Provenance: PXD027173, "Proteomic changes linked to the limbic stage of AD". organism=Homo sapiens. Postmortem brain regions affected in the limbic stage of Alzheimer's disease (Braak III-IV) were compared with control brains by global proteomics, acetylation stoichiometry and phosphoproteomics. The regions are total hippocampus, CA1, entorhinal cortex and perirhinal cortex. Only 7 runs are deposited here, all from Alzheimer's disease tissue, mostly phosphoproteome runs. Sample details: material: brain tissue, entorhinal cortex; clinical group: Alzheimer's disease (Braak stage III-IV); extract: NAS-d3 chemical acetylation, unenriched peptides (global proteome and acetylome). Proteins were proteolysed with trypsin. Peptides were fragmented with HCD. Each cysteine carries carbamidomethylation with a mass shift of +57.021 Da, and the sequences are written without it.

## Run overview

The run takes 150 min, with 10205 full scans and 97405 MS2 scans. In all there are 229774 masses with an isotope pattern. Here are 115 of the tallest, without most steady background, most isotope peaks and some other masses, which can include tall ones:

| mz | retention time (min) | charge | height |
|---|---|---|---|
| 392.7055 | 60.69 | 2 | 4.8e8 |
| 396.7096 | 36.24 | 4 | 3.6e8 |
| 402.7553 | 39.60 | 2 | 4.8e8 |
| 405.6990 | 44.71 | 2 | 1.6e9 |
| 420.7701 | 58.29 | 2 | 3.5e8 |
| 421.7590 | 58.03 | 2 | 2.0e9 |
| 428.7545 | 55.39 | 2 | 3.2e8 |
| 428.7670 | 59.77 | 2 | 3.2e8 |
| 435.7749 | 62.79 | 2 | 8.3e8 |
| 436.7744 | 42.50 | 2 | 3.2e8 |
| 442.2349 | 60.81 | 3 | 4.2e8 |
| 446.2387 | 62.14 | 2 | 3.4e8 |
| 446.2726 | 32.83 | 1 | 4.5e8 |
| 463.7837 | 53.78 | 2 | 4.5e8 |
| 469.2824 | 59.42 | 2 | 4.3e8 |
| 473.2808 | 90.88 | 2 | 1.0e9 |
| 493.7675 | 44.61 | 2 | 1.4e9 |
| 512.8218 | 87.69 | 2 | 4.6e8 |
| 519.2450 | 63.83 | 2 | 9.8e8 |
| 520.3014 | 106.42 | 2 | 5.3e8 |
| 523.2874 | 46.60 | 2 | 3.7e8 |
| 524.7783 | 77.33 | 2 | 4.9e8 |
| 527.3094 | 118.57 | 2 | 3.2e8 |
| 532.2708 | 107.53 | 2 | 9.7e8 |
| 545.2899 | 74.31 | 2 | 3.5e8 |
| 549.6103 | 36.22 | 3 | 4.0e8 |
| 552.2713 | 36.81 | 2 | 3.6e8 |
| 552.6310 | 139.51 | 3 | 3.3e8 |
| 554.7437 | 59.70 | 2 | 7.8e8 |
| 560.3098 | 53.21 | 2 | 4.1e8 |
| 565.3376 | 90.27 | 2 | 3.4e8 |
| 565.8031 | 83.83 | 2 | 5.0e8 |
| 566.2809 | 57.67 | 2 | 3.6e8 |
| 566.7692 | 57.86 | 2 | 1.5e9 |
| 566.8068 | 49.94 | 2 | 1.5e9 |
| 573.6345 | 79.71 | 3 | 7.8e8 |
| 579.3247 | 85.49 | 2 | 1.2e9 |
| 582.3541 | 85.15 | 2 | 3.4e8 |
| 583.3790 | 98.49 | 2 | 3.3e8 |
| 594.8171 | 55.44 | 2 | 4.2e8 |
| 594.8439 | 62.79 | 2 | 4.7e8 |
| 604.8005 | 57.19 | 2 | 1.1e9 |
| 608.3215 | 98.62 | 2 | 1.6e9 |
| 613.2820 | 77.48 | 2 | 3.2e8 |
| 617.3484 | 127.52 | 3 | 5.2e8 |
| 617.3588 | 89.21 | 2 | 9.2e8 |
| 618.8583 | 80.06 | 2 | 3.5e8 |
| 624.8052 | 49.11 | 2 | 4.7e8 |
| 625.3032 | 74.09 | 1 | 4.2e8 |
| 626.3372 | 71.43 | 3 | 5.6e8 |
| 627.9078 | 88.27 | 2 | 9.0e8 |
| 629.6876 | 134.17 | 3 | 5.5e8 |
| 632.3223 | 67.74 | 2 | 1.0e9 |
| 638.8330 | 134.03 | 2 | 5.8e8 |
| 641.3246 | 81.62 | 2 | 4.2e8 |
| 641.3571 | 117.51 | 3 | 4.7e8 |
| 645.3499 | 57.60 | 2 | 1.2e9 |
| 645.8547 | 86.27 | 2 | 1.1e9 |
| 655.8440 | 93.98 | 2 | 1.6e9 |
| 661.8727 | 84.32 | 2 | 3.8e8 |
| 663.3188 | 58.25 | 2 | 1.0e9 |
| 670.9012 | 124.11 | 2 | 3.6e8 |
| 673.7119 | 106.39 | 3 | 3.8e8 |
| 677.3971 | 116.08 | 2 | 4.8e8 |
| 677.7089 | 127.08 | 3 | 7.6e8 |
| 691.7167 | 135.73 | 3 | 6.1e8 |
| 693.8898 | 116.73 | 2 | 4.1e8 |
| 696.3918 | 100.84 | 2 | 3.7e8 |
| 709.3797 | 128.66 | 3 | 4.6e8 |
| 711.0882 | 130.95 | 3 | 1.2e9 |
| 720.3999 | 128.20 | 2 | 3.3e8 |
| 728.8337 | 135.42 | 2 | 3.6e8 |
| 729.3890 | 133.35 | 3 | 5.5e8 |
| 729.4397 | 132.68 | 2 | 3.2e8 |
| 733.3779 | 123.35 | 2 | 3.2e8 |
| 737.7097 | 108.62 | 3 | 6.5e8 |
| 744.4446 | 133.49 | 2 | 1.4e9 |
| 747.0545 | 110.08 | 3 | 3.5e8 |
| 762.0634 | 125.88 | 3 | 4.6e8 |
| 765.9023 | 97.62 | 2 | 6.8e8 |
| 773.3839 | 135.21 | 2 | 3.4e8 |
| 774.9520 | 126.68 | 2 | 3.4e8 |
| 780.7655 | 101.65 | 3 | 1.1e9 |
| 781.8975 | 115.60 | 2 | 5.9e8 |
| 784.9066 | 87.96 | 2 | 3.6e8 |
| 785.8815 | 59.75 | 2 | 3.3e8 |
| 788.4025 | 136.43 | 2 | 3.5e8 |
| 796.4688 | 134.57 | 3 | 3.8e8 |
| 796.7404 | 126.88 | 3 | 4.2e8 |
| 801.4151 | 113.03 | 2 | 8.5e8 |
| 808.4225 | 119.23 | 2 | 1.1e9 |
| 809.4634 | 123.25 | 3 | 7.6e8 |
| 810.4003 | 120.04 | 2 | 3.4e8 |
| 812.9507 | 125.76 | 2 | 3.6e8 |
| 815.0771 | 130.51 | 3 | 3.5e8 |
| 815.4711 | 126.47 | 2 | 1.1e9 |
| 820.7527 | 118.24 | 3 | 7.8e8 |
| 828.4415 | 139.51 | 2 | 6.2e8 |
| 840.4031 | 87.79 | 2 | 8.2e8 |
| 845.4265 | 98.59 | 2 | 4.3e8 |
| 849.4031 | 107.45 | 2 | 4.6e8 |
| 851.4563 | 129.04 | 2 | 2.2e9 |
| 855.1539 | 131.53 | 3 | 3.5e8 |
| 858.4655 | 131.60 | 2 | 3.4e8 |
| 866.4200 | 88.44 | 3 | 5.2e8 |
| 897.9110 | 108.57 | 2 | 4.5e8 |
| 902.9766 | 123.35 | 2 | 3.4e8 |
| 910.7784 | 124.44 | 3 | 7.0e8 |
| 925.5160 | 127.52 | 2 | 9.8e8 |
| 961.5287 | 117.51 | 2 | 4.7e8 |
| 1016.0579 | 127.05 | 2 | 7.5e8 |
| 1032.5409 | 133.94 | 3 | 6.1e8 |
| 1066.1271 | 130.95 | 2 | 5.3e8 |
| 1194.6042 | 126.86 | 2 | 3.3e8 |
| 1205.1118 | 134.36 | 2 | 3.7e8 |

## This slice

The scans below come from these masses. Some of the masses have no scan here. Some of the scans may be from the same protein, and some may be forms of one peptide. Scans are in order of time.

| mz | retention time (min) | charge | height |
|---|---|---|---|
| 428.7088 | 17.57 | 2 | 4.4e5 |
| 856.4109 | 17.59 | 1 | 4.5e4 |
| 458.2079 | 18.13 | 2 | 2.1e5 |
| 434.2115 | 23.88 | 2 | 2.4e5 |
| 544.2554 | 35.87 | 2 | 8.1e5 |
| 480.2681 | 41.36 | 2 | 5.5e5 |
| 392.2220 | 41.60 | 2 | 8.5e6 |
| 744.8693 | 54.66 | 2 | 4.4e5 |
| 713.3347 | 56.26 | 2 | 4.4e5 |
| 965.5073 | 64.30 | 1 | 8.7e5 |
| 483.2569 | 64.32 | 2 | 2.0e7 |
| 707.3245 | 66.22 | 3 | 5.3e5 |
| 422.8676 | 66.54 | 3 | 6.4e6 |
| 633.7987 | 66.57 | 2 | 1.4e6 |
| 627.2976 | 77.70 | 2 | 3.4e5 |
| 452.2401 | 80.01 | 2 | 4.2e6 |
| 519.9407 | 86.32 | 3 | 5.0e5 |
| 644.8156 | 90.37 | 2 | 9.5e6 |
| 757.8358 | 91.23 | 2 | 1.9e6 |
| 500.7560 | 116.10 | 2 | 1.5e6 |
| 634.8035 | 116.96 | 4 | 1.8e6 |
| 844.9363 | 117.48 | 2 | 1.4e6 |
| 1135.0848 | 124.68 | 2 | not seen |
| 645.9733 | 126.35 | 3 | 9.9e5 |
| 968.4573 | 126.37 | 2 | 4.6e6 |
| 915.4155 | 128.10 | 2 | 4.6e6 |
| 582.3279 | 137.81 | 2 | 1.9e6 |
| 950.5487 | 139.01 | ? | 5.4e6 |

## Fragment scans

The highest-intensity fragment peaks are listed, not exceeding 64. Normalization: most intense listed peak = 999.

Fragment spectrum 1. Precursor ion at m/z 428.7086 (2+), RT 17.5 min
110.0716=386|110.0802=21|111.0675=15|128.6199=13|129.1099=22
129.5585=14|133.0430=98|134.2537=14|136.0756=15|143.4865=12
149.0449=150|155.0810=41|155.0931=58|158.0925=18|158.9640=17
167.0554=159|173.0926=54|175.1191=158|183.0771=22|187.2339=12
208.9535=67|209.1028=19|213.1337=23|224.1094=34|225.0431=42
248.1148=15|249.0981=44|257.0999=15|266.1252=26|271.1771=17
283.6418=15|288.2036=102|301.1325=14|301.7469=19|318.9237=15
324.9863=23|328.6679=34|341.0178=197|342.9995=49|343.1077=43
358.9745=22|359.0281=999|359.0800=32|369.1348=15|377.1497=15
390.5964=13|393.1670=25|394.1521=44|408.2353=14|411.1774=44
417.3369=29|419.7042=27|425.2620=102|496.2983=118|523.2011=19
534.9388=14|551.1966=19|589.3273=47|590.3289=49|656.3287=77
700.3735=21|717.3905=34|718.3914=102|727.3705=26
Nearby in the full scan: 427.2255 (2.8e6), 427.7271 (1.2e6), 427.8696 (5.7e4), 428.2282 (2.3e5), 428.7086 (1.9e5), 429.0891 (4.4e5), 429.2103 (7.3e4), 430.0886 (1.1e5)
Assigned peaks:
  175.1191 y1
  288.2036 y2
  425.2620 y3
  496.2983 y4
  656.3287 y5
  328.6679 y5²⁺
  727.3705 y6
  158.0925 y1-NH3
  271.1771 y2-NH3
  408.2353 y3-NH3
  183.0771 b2-H2O
  343.1077 b3-H2O
  551.1966 b5-H2O
  173.0926 a2
  419.7042 parent-H2O²⁺
  369.1348 internal CAH
  110.0716 H immonium
  133.0430 C(cam) immonium
Plausible peptides:
  EACAHLR (0.99)

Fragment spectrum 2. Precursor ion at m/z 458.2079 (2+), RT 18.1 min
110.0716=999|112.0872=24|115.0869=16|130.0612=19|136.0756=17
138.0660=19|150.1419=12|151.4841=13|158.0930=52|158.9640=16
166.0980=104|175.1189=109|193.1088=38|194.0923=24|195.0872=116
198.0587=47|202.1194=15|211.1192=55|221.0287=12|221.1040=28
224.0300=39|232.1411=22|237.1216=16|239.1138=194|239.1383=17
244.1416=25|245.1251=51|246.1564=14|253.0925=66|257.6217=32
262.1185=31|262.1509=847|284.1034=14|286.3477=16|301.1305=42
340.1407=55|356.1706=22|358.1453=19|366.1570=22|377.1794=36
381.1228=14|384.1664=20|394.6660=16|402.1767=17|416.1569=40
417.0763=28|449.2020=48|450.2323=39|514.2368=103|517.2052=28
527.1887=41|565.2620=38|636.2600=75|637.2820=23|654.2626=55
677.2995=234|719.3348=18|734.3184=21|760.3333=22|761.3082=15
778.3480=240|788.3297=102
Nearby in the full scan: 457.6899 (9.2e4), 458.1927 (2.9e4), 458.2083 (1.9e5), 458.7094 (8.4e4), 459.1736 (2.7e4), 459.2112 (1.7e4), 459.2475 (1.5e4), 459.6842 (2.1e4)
Assigned peaks:
  175.1189 y1
  262.1509 y2
  377.1794 y3
  514.2368 y4
  257.6217 y4²⁺
  677.2995 y5
  778.3480 y6
  239.1138 b2
  402.1767 b3
  654.2626 b5
  158.0930 y1-NH3
  244.1416 y2-H2O
  245.1251 y2-NH3
  760.3333 y6-H2O
  221.1040 b2-H2O
  384.1664 b3-H2O
  211.1192 a2
  449.2020 parent-H2O²⁺
  253.0925 internal HD
  301.1305 internal YH
  416.1569 internal YHD
  517.2052 internal TYHD
  110.0716 H immonium
  112.0872 R-NH3 immonium
  136.0756 Y immonium
Plausible peptides:
  HTYHDSR (0.99)

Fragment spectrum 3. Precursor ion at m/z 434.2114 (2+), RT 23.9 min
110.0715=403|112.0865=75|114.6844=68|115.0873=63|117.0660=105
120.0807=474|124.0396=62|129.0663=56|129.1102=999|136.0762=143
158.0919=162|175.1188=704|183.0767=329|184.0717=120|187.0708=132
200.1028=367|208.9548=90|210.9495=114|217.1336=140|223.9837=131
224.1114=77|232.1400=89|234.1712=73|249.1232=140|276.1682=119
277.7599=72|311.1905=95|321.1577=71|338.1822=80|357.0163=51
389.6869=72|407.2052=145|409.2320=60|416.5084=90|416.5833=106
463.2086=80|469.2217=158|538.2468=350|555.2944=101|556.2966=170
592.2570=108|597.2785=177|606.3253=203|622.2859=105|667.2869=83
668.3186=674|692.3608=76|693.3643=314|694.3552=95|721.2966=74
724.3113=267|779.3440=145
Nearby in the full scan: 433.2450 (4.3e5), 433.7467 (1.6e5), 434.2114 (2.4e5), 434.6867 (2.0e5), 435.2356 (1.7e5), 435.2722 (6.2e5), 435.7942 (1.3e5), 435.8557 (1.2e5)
Assigned peaks:
  175.1188 y1
  338.1822 y2
  469.2217 y3
  597.2785 y4
  668.3186 y5
  200.1028 b2
  158.0919 y1-NH3
  321.1577 y2-NH3
  779.3440 y6-NH3
  183.0767 b2-NH3
  112.0865 R-NH3 immonium
  136.0762 Y immonium
Plausible peptides:
  AQAQMYR (0.99)

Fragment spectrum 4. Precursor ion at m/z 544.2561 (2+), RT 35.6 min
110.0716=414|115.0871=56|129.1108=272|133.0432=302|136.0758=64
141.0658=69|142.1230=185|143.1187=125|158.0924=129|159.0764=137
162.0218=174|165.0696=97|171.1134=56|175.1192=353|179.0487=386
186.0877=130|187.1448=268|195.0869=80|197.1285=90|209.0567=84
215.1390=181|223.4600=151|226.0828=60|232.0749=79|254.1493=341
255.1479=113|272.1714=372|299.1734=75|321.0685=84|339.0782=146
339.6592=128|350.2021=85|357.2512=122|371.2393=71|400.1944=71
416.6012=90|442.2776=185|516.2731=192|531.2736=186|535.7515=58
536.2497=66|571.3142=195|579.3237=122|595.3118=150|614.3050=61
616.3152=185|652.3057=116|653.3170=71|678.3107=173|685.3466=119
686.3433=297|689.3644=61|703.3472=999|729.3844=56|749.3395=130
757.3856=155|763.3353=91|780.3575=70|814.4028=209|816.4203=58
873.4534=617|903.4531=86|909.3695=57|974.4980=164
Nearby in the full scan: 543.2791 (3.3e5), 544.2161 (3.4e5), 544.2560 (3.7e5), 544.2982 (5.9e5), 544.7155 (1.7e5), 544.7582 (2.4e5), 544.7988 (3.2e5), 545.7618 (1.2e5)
Assigned peaks:
  175.1192 y1
  272.1714 y2
  371.2393 y3
  442.2776 y4
  571.3142 y5
  686.3433 y6
  757.3856 y7
  814.4028 y8
  158.0924 y1-NH3
  255.1479 y2-NH3
Plausible peptides:
  GDTGADEAVPR (0.98)

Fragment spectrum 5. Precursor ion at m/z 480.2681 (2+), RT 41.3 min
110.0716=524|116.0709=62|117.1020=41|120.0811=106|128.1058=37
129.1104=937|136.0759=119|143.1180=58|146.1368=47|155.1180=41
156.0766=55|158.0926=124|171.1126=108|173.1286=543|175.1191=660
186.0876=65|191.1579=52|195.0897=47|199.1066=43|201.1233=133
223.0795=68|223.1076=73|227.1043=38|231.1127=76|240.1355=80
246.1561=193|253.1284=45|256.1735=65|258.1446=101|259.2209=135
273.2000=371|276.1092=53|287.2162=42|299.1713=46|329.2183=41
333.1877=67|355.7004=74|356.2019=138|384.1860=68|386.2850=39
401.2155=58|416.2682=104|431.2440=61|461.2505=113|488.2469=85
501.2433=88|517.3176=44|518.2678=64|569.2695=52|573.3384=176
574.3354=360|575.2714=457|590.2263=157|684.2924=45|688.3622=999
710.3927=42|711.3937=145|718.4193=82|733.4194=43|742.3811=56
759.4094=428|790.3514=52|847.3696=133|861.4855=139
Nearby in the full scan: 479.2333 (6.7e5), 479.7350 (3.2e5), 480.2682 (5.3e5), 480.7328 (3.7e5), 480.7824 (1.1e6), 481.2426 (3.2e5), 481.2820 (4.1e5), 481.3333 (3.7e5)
Assigned peaks:
  175.1191 y1
  246.1561 y2
  333.1877 y3
  461.2505 y4
  574.3354 y5
  759.4094 y7
  201.1233 b2
  258.1446 b3
  158.0926 y1-NH3
  742.3811 y7-NH3
  240.1355 b3-H2O
  173.1286 a2
  299.1713 internal LGQ
Plausible peptides:
  SLGQLQSAR (0.99)

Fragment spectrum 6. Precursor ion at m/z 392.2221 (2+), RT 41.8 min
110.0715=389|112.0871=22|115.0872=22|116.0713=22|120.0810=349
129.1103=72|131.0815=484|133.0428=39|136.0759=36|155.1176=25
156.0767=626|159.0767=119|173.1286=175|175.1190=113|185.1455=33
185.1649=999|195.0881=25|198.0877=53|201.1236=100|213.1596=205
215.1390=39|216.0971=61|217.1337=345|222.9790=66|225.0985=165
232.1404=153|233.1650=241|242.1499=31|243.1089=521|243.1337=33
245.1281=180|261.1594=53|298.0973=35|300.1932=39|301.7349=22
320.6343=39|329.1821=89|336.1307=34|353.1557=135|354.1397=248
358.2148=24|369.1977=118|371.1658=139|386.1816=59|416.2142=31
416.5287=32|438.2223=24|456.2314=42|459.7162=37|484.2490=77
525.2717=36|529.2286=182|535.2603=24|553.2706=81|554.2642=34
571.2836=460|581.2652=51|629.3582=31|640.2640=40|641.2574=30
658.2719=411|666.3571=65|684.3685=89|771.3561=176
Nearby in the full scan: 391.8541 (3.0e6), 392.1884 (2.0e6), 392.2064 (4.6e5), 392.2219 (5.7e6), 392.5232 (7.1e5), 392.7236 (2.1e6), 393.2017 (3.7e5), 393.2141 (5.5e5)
Assigned peaks:
  156.0767 y1
  243.1089 y2
  371.1658 y3
  484.2490 y4
  571.2836 y5
  684.3685 y6
  213.1596 b2
  300.1932 b3
  225.0985 y2-H2O
  353.1557 y3-H2O
  354.1397 y3-NH3
  553.2706 y5-H2O
  666.3571 y6-H2O
  185.1649 a2
  173.1286 internal LS-CO
  198.0877 internal QS-H2O
  201.1236 internal LS
  216.0971 internal QS
  242.1499 internal IQ
  329.1821 internal SIQ
  416.2142 internal SIQS
  110.0715 H immonium
Plausible peptides:
  VLSIQSH (0.99)

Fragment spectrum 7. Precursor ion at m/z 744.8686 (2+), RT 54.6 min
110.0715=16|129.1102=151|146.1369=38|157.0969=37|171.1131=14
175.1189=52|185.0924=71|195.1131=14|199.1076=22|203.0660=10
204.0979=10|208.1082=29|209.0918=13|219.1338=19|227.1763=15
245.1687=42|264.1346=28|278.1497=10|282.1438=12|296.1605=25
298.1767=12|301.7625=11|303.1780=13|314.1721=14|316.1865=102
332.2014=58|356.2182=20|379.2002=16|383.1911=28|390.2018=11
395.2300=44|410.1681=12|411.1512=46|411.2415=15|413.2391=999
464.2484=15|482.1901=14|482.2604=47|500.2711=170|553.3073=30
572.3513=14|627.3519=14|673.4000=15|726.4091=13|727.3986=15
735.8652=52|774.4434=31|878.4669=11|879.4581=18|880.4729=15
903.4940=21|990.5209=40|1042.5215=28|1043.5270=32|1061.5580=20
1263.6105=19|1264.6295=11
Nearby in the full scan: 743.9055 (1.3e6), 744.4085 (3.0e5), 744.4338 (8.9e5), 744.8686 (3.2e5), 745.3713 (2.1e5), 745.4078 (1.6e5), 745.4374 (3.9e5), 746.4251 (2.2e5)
Assigned peaks:
  175.1189 y1
  303.1780 y2
  572.3513 y5
  673.4000 y6
  774.4434 y7
  903.4940 y8
  990.5209 y9
  1061.5580 y10
  1263.6105 y12
  208.1082 b2-H2O
  209.0918 b2-NH3
  410.1681 b4-H2O
  411.1512 b4-NH3
  482.1901 b5-NH3
  735.8652 parent-H2O²⁺
Plausible peptides:
  QPSDASETTGLVQR (0.90)

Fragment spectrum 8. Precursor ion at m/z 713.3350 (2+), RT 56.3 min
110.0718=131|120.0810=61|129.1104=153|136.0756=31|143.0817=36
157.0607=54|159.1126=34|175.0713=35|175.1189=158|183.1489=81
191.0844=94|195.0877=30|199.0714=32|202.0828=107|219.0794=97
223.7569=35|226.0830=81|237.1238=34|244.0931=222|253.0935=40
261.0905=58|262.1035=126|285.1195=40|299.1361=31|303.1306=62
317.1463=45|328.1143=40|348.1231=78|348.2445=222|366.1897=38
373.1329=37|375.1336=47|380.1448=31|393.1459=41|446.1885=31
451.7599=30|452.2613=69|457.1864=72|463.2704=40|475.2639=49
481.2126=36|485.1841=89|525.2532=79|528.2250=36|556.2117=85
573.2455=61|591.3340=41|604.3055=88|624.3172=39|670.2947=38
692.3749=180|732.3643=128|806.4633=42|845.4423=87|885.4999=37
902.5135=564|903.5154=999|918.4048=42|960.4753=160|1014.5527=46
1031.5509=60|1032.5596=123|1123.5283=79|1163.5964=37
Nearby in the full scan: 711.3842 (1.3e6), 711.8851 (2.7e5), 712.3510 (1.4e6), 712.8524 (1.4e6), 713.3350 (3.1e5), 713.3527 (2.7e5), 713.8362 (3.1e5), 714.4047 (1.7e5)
Assigned peaks:
  175.1189 y1
  475.2639 y4
  604.3055 y5
  732.3643 y6
  845.4423 y7
  960.4753 y8
  1123.5283 y9
  202.0828 b2
  303.1306 b3
  285.1195 b3-H2O
  136.0756 Y immonium
Plausible peptides:
  SNTYDLQESNVR (0.99)

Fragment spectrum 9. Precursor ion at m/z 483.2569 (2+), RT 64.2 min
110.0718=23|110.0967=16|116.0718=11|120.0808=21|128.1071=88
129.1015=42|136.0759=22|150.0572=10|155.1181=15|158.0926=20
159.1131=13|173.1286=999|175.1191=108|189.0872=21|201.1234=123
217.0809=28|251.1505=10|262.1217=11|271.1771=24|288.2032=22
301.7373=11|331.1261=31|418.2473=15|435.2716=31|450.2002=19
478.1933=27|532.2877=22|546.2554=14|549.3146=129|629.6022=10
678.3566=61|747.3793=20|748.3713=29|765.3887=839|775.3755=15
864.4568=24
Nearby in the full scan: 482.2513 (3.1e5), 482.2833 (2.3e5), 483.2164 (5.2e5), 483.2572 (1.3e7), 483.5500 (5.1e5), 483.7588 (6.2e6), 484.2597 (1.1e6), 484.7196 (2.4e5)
Assigned peaks:
  175.1191 y1
  288.2032 y2
  435.2716 y3
  549.3146 y4
  678.3566 y5
  765.3887 y6
  864.4568 y7
  201.1234 b2
  158.0926 y1-NH3
  271.1771 y2-NH3
  418.2473 y3-NH3
  532.2877 y4-NH3
  747.3793 y6-H2O
  173.1286 a2
  189.0872 internal SE-CO
  217.0809 internal SE
  331.1261 internal SEN
  478.1933 internal SENF
  120.0808 F immonium
Plausible peptides:
  TVSENFLR (0.99)

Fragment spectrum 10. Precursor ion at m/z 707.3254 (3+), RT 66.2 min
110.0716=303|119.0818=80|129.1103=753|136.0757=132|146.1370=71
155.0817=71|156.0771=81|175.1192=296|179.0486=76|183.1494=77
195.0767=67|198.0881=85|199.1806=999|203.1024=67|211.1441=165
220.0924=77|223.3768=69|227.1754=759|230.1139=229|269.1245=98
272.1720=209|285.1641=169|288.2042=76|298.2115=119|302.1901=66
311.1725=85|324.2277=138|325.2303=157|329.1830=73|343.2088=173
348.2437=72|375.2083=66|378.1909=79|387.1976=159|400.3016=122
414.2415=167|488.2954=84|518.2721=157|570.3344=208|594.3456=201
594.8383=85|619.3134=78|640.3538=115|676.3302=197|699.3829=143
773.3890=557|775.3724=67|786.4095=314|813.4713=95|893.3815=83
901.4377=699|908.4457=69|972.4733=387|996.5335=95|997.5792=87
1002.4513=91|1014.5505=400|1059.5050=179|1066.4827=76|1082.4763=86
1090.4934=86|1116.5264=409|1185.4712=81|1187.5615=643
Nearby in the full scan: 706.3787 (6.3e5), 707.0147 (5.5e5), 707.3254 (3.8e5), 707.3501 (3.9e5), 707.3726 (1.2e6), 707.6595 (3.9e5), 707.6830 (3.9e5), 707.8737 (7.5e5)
Assigned peaks:
  175.1192 y1
  518.2721 y6
  619.3134 y7
  676.3302 y8
  773.3890 y9
  387.1976 y9²⁺
  1002.4513 b9
  378.1909 y9-H2O²⁺
  110.0716 H immonium
  136.0757 Y immonium
Plausible peptides:
  TLHGYSDLDSEEPGTGGAASR (0.90)

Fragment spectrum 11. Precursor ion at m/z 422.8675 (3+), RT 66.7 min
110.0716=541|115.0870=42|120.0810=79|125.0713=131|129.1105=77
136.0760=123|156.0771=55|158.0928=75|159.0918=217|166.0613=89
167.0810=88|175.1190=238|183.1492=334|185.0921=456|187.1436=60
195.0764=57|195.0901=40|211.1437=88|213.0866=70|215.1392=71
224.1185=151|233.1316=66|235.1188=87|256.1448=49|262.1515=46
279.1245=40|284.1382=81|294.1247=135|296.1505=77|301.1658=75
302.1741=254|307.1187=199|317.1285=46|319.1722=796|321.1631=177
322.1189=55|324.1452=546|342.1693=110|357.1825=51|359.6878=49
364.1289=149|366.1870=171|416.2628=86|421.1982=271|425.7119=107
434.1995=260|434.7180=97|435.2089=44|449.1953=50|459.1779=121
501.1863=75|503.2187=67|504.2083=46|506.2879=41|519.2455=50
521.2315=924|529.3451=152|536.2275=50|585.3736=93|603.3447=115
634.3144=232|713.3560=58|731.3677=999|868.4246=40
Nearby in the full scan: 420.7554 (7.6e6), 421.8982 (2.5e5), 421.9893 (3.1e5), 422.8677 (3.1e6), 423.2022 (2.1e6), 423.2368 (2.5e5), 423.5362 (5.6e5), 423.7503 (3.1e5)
Assigned peaks:
  175.1190 y1
  262.1515 y2
  319.1722 y3
  434.1995 y4
  521.2315 y5
  634.3144 y6
  731.3677 y7
  366.1870 y7²⁺
  868.4246 y8
  434.7180 y8²⁺
  213.0866 b2
  536.2275 b4
  158.0928 y1-NH3
  504.2083 y5-NH3
  713.3560 y7-H2O
  357.1825 y7-H2O²⁺
  425.7119 y8-H2O²⁺
  519.2455 y9-NH3²⁺
  195.0764 b2-H2O
  185.0921 a2
  183.1492 internal PL-CO
  211.1437 internal PL
  235.1188 internal HP
  256.1448 internal PW-CO
  284.1382 internal PW
  296.1505 internal WH-CO
  324.1452 internal WH
  421.1982 internal PWH
  110.0716 H immonium
  159.0918 W immonium
Plausible peptides:
  DPWHPLSDGSR (0.99)

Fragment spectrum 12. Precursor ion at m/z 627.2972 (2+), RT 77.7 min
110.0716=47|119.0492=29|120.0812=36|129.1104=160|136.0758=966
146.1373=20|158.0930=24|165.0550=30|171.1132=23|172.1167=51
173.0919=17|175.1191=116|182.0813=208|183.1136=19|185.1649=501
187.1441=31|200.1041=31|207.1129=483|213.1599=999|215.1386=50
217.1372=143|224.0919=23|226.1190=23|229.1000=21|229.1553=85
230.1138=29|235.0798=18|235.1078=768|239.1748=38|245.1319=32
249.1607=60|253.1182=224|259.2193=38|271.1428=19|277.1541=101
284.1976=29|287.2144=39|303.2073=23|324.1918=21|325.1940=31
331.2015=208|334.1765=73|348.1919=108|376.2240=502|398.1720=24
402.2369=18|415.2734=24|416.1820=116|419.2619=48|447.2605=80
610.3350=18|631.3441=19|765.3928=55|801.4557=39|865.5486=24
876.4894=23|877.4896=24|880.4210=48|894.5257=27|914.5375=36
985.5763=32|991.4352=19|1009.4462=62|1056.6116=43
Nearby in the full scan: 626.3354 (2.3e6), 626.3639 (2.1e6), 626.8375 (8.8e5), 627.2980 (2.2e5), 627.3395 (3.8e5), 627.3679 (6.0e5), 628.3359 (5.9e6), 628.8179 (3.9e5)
Assigned peaks:
  175.1191 y1
  765.3928 y6
  880.4210 y7
  1009.4462 y8
  245.1319 b2
  158.0930 y1-NH3
  991.4352 y8-H2O
  217.1372 a2
  136.0758 Y immonium
Plausible peptides:
  MLEDGYEQLR (0.90)

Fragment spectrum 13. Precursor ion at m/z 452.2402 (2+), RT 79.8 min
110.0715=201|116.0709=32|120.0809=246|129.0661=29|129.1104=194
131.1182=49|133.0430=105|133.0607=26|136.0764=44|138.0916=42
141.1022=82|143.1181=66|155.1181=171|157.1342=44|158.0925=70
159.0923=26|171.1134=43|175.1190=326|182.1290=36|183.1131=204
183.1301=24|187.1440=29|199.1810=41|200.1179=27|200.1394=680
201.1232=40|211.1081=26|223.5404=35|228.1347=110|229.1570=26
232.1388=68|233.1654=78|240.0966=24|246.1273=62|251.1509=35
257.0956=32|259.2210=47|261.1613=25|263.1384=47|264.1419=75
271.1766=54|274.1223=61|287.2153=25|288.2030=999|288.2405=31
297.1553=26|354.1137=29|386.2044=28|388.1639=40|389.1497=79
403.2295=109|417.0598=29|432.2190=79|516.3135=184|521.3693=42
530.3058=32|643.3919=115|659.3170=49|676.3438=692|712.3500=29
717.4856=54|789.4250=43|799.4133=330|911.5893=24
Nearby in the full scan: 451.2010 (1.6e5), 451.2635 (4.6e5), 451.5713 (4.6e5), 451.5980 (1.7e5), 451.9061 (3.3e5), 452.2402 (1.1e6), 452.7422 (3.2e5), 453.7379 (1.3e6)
Assigned peaks:
  175.1190 y1
  288.2030 y2
  403.2295 y3
  516.3135 y4
  676.3438 y5
  789.4250 y6
  228.1347 b2
  388.1639 b3
  158.0925 y1-NH3
  271.1766 y2-NH3
  386.2044 y3-NH3
  659.3170 y5-NH3
  211.1081 b2-NH3
  200.1394 a2
  246.1273 internal LC-CO
  274.1223 internal LC
  389.1497 internal CLD
  133.0430 C(cam) immonium
Plausible peptides:
  NLCLDLR (0.99)

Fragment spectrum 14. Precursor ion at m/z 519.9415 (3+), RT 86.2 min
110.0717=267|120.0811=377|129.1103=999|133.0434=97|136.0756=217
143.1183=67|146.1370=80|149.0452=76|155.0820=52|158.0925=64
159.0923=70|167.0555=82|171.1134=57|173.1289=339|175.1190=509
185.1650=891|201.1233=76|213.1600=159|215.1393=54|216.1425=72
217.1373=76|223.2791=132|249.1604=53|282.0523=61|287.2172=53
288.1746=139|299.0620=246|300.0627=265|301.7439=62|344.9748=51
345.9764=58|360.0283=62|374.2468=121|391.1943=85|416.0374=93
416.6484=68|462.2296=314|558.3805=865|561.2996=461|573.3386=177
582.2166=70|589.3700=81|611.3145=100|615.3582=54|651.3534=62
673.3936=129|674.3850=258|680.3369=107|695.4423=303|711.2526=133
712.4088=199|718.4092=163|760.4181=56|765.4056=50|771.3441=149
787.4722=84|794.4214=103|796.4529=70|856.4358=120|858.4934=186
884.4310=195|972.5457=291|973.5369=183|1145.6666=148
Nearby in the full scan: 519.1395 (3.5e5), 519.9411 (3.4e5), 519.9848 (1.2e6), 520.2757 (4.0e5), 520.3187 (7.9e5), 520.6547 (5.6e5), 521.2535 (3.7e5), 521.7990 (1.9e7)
Assigned peaks:
  175.1190 y1
  391.1943 y3
  462.2296 y4
  561.2996 y5
  674.3850 y6
  787.4722 y7
  611.3145 b5
  771.3441 b6
  884.4310 b7
  158.0925 y1-NH3
  856.4358 a7
  133.0434 C(cam) immonium
Plausible peptides:
  LRDPECLLVATDR (0.99)

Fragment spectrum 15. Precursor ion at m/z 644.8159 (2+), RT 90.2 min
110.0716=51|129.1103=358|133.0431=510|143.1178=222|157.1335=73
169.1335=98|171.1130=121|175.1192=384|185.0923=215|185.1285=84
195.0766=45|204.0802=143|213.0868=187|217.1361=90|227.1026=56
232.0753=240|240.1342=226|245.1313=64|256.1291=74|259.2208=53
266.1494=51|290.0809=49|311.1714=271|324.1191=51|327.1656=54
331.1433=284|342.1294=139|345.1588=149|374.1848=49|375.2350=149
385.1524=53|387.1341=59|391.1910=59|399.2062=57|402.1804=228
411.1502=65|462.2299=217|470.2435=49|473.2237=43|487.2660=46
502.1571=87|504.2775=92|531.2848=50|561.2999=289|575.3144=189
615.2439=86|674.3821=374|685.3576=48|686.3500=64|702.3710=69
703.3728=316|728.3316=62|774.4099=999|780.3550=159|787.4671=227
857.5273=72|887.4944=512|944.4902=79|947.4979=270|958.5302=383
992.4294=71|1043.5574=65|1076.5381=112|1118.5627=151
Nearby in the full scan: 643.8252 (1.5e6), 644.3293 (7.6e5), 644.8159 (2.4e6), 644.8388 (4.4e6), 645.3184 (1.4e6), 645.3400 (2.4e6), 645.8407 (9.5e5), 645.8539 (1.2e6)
Relative to scan 14, the neutral mass is about 269.19 Da lighter. The peaks in common include scan 14's y1, y3, y4, y5, y6 and y7. Moved by the same mass: scan 14's b5 to 342.1294 (b3 here), b6 to 502.1571 (b4 here), b7 to 615.2439 (b5 here).
Assigned peaks:
  175.1192 y1
  391.1910 y3
  462.2299 y4
  561.2999 y5
  674.3821 y6
  787.4671 y7
  947.4979 y8
  1076.5381 y9
  213.0868 b2
  342.1294 b3
  502.1571 b4
  615.2439 b5
  728.3316 b6
  195.0766 b2-H2O
  324.1191 b3-H2O
  185.0923 a2
  387.1341 internal PEC
  133.0431 C(cam) immonium
Plausible peptides:
  DPECLLVATDR (0.99)
Looks chimeric with: GLCAIAQAESLR, charge 2, m/z 644.84; its peaks: b2 171.1130, b3 331.1433, y3 375.2350, b4 402.1804, y4 504.2775, y5 575.3144, y6 703.3728, y7 774.4099, y8 887.4944, y9 958.5302, y10 1118.5627

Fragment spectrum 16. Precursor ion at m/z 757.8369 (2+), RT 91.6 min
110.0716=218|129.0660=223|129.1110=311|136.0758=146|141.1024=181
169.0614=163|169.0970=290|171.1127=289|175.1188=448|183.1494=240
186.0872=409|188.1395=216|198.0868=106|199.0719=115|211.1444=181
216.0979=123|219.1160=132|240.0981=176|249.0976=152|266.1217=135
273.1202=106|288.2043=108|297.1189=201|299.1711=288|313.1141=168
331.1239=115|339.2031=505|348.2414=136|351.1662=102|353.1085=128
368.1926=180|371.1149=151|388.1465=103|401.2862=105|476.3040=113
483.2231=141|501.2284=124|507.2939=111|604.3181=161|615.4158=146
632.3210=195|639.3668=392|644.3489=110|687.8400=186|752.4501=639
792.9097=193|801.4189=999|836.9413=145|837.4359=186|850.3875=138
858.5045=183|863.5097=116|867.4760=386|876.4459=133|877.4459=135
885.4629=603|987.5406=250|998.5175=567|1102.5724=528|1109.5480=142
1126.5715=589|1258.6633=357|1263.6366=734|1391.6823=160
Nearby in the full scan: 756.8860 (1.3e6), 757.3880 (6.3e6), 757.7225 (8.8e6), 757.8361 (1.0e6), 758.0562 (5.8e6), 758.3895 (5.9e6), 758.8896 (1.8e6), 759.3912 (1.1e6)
Assigned peaks: -
Plausible peptides: not identified
Part of the spectrum fits: EQGVDENETLLLR, charge 2, m/z 758.39; its peaks: y1 175.1188, y2 288.2043, y3 401.2862, y5 615.4158, y7 858.5045, y8 987.5406, y9 1102.5724, y11 1258.6633

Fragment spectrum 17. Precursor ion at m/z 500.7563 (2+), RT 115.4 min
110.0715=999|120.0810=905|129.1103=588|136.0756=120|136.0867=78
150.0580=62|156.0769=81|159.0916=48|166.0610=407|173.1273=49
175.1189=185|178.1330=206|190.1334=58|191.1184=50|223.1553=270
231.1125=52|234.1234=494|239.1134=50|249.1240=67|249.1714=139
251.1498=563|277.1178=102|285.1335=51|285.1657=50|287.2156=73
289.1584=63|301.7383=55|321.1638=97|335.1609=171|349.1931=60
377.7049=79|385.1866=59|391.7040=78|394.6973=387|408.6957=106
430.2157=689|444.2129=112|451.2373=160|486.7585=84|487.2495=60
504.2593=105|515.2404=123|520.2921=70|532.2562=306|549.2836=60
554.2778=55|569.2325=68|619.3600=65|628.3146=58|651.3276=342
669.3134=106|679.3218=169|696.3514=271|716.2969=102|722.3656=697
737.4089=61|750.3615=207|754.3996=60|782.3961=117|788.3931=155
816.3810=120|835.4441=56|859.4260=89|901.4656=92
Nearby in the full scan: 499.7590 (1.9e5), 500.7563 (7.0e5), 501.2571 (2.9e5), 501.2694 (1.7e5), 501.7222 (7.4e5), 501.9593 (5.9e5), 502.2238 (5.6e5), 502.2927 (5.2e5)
Assigned peaks:
  175.1189 y1
  750.3615 y5
  444.2129 y6²⁺
  251.1498 b2
  223.1553 a2
  110.0715 H immonium
  159.0916 W immonium
Plausible peptides:
  LHM[Oxidation]EWIR (0.95)

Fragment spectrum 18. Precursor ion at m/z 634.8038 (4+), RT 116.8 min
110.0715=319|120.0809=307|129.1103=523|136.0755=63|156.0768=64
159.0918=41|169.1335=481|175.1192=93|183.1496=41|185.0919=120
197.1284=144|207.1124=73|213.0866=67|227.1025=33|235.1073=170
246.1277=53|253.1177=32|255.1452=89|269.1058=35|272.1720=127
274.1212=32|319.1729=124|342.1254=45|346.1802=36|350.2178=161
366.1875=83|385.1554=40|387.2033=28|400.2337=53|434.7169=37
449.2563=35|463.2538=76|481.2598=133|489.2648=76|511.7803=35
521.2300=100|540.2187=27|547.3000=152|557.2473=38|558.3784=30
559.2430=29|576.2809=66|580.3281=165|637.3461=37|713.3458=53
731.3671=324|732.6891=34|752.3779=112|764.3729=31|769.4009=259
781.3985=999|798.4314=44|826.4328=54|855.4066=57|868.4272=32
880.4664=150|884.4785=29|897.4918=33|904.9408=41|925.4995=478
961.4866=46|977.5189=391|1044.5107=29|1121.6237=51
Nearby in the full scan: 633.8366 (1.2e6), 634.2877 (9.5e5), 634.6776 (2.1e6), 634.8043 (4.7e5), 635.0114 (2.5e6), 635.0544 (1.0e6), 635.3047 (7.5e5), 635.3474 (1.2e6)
Against scan 15, the neutral mass is about 1247.57 Da heavier. The peaks in common include scan 15's b2, b3 and y1.
Assigned peaks:
  175.1192 y1
  319.1729 y3
  521.2300 y5
  731.3671 y7
  366.1875 y7²⁺
  868.4272 y8
  434.7169 y8²⁺
  576.2809 y10²⁺
  855.4066 y15²⁺
  904.9408 y16²⁺
  961.4866 y17²⁺
  213.0866 b2
  342.1254 b3
  185.0919 a2
  387.2033 internal CLL
  110.0715 H immonium
  159.0918 W immonium
Plausible peptides:
  DPECLLVATDRDPWHPLSDGSR (0.99)

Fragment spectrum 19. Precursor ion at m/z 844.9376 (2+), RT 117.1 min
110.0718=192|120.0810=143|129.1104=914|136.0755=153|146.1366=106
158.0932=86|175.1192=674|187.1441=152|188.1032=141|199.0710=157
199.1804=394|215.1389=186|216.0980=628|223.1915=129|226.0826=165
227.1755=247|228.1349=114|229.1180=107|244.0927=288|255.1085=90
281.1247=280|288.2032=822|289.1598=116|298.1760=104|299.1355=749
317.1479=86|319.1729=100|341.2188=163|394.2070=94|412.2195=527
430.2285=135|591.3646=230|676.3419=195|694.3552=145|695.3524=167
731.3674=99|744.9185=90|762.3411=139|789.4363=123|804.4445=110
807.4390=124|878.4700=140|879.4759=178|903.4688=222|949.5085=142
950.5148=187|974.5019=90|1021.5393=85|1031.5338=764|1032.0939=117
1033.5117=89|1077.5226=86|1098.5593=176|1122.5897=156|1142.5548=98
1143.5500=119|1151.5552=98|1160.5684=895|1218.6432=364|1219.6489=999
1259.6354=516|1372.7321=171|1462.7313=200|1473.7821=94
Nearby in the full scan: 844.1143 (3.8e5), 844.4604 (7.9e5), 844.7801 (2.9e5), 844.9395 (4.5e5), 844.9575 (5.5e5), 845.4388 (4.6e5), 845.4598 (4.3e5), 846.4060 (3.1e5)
Compared with scan 13, the neutral mass is about 785.39 Da heavier. The peaks in common include scan 13's y1, y2, y5 and y6.
Assigned peaks:
  175.1192 y1
  288.2032 y2
  676.3419 y5
  789.4363 y6
  903.4688 y7
  974.5019 y8
  1031.5338 y9
  1160.5684 y10
  1259.6354 y11
  1372.7321 y12
  1473.7821 y13
  216.0980 b2
  317.1479 b3
  430.2285 b4
  158.0932 y1-NH3
  1142.5548 y10-H2O
  1143.5500 y10-NH3
  199.0710 b2-NH3
  299.1355 b3-H2O
  412.2195 b4-H2O
  188.1032 a2
  187.1441 internal TL-CO
  215.1389 internal TL
  228.1349 internal NL
  229.1180 internal VE
Plausible peptides:
  NTTLVEGANLCLDLR (0.99)
Looks chimeric with: IINEPTAAAIAYGLDR, charge 2, m/z 844.46; its peaks: b2 227.1755, b3 341.2188, y6 694.3552, y7 807.4390, y8 878.4700, y9 949.5085, y12 1218.6432

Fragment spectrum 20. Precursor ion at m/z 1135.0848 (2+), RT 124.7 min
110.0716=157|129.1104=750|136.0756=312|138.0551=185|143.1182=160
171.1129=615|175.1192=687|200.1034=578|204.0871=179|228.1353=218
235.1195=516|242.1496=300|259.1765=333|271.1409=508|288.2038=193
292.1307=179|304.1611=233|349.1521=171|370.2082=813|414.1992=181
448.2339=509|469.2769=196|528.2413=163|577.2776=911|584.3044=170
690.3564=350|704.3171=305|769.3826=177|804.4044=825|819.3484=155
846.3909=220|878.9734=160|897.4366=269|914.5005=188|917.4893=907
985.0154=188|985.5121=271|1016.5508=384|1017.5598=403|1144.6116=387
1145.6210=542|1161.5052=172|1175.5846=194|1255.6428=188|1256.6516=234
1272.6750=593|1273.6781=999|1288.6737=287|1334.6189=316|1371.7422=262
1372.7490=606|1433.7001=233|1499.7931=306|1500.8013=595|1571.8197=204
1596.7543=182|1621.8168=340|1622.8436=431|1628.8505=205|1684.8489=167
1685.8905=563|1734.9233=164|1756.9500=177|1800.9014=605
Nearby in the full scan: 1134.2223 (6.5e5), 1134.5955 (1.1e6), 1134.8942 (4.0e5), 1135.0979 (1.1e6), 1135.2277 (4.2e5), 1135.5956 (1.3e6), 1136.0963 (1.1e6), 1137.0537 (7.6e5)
Assigned peaks:
  175.1192 y1
  288.2038 y2
  448.2339 y3
  577.2776 y4
  690.3564 y5
  804.4044 y6
  917.4893 y7
  1016.5508 y8
  1144.6116 y9
  1272.6750 y10
  1371.7422 y11
  1500.8013 y12
  1571.8197 y13
  1628.8505 y14
  1800.9014 y16
  171.1129 b2
  242.1496 b3
  370.2082 b4
  469.2769 b5
  584.3044 b6
  769.3826 b9
  1255.6428 y10-NH3
  143.1182 a2
  200.1034 internal AQ
  228.1353 internal QV
  271.1409 internal AAQ
  414.1992 internal AQVD
  1017.5598 y8 13C
  1145.6210 y9 13C
  1256.6516 y10-NH3 13C
Plausible peptides:
  VAAQVDGGAQ[Deamidated]VQQVLNIECLR (0.65)
  VAAQVDGGAQVQ[Deamidated]QVLNIECLR (0.30)

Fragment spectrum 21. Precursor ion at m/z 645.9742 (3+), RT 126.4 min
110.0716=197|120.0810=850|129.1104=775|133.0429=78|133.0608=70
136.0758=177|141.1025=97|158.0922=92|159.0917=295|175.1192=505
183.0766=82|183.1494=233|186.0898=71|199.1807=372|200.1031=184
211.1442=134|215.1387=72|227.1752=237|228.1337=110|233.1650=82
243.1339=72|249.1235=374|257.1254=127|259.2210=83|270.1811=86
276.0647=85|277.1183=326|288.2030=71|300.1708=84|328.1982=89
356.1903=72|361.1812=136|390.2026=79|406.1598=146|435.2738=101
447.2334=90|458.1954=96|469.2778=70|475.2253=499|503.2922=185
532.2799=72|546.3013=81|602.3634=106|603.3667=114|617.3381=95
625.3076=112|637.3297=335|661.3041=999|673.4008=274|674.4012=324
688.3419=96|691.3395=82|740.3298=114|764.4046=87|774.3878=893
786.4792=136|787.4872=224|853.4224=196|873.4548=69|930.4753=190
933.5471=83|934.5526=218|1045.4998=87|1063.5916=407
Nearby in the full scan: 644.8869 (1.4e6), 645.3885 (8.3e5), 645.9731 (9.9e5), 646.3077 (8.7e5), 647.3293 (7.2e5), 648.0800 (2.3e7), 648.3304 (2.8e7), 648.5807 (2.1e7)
Assigned peaks:
  175.1192 y1
  361.1812 y3
  475.2253 y4
  661.3041 y5
  774.3878 y6
  873.4548 y7
  930.4753 y8
  1045.4998 y9
  200.1031 b2
  257.1254 b3
  356.1903 b4
  469.2778 b5
  158.0922 y1-NH3
  458.1954 y4-NH3
  183.0766 b2-NH3
  328.1982 a4
  270.1811 internal GVL
  276.0647 internal DC
  300.1708 internal LW
  120.0810 F immonium
  133.0429 C(cam) immonium
  159.0917 W immonium
Plausible peptides:
  AQGVLFDCDGVLWNGER (0.99)

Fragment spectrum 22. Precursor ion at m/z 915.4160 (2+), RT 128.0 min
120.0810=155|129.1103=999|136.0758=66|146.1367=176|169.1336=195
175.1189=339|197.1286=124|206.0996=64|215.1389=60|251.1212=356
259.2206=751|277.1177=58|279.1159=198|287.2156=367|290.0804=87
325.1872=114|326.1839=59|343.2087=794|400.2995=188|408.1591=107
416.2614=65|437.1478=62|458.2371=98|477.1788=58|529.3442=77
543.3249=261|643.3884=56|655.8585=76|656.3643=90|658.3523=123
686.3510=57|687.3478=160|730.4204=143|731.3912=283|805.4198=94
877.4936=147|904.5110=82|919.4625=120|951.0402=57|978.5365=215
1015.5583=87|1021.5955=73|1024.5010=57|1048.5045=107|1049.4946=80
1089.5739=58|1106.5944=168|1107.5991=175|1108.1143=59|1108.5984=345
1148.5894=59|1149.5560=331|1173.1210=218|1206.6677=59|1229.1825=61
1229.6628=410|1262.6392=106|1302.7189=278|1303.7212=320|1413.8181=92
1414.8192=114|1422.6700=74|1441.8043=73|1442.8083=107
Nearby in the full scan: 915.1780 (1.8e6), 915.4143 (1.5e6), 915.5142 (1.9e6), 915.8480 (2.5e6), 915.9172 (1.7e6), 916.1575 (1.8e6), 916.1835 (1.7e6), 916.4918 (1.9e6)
Assigned peaks:
  175.1189 y1
  343.2087 y3
  458.2371 y4
  658.3523 y6
  805.4198 y7
  919.4625 y8
  1048.5045 y9
  1149.5560 y10
  1262.6392 y11
  1422.6700 y12
  279.1159 b2
  408.1591 b3
  326.1839 y3-NH3
  251.1212 a2
  437.1478 internal FEC
  120.0810 F immonium
Plausible peptides:
  MFECITENFSIDPAR (0.99)

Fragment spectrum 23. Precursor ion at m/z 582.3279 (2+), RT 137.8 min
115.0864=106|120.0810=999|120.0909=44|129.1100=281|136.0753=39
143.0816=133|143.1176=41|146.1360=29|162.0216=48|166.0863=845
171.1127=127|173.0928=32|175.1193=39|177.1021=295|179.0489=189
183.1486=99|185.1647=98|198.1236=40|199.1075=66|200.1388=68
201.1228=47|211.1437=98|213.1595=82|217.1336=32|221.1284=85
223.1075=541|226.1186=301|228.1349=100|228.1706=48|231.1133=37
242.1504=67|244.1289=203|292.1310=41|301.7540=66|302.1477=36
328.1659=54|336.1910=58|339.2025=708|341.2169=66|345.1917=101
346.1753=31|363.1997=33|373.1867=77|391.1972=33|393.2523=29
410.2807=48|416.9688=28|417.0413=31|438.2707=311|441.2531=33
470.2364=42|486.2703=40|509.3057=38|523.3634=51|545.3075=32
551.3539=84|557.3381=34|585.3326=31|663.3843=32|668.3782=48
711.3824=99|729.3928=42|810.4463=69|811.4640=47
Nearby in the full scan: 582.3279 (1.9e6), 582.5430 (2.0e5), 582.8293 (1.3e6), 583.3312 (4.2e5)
Assigned peaks:
  166.0863 y1
  223.1075 y2
  336.1910 y3
  143.0816 b2
  244.1289 b3
  391.1972 b4
  729.3928 b7
  226.1186 b3-H2O
  373.1867 b4-H2O
  470.2364 b5-H2O
  711.3824 b7-H2O
  810.4463 b8-H2O
  115.0864 a2
  363.1997 a4
  143.1176 internal LG-CO
  171.1127 internal LG
  173.0928 internal AT
  183.1486 internal PL-CO
  185.1647 internal VL-CO
  200.1388 internal QV-CO
  211.1437 internal PL
  213.1595 internal VL
  228.1349 internal QV
  242.1504 internal LQ
  328.1659 internal TFP-H2O
  339.2025 internal PLQ
  341.2169 internal LQV
  346.1753 internal TFP
  438.2707 internal PLQV
  486.2703 internal FPLQ
  551.3539 internal PLQVL
  120.0810 F immonium
Plausible peptides:
  AATFPLQVLGF (0.99)

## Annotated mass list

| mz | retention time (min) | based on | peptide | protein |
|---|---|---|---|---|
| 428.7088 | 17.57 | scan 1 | EACAHLR | PDXP |
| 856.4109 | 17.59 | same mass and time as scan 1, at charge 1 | EACAHLR | PDXP |
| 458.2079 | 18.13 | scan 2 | HTYHDSR | SEPTIN6 |
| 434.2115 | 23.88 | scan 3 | AQAQMYR | AP2A1 |
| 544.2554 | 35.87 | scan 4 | GDTGADEAVPR | FRRS1L |
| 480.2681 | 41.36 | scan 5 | SLGQLQSAR | LMCD1 |
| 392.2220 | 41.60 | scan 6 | VLSIQSH | PDXK |
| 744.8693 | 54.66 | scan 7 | QPSDASETTGLVQR | ARHGEF11 |
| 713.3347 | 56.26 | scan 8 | SNTYDLQESNVR | SEPTIN6 |
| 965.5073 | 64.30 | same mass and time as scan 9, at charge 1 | TVSENFLR | GPM6A |
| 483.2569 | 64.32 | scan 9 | TVSENFLR | GPM6A |
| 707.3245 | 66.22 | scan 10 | TLHGYSDLDSEEPGTGGAASR | MAP6D1 |
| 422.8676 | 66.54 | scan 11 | DPWHPLSDGSR | PDXP |
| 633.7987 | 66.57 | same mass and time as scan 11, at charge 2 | DPWHPLSDGSR | PDXP |
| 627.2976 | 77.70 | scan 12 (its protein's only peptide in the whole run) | MLEDGYEQLR | UBE3B (rests on one peptide) |
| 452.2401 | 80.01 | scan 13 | NLCLDLR | GPM6A |
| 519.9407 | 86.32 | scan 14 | LRDPECLLVATDR | PDXP |
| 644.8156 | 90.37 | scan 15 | DPECLLVATDR | PDXP |
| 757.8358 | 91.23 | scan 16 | unknown | - |
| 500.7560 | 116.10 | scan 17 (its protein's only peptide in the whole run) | LHM[Oxidation]EWIR | KIAA1614 (rests on one peptide) |
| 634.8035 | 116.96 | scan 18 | DPECLLVATDRDPWHPLSDGSR | PDXP |
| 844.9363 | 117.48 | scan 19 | NTTLVEGANLCLDLR | GPM6A |
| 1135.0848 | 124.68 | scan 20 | VAAQVDGGAQ[Deamidated]VQQVLNIECLR (site uncertain) | AP2A1 |
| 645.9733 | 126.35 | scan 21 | AQGVLFDCDGVLWNGER | PDXP |
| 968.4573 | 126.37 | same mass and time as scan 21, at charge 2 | AQGVLFDCDGVLWNGER | PDXP |
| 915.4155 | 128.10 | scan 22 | MFECITENFSIDPAR | PDXP (or a close relative) |
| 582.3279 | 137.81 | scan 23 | AATFPLQVLGF | PDXK |
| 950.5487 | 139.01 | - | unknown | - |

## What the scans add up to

- Scans 1, 11, 14, 15, 18, 21 and 22: 7 peptides of Chronophin (PDXP, Q96GD0). These scans cover residues 19-35, 161-189 and 218-232 of its 296 residues. 1 of the peptides could also come from a close relative.
- Scans 2 and 8: 2 peptides of Septin-6 (SEPTIN6, Q14141). These scans cover residues 83-94 and 141-147 of its 434 residues.
- Scans 3 and 20: 2 peptides of AP-2 complex subunit alpha-1 (AP2A1, O95782). These scans cover residues 812-832 and 949-955 of its 977 residues.
- Scans 6 and 23: 2 peptides of Pyridoxal kinase (PDXK, O00764). These scans cover residues 7-13 and 23-33 of its 312 residues.
- Scans 9, 13 and 19: 3 peptides of Neuronal membrane glycoprotein M6-a (GPM6A, P51674). These scans cover residues 164-178 and 193-200 of its 278 residues.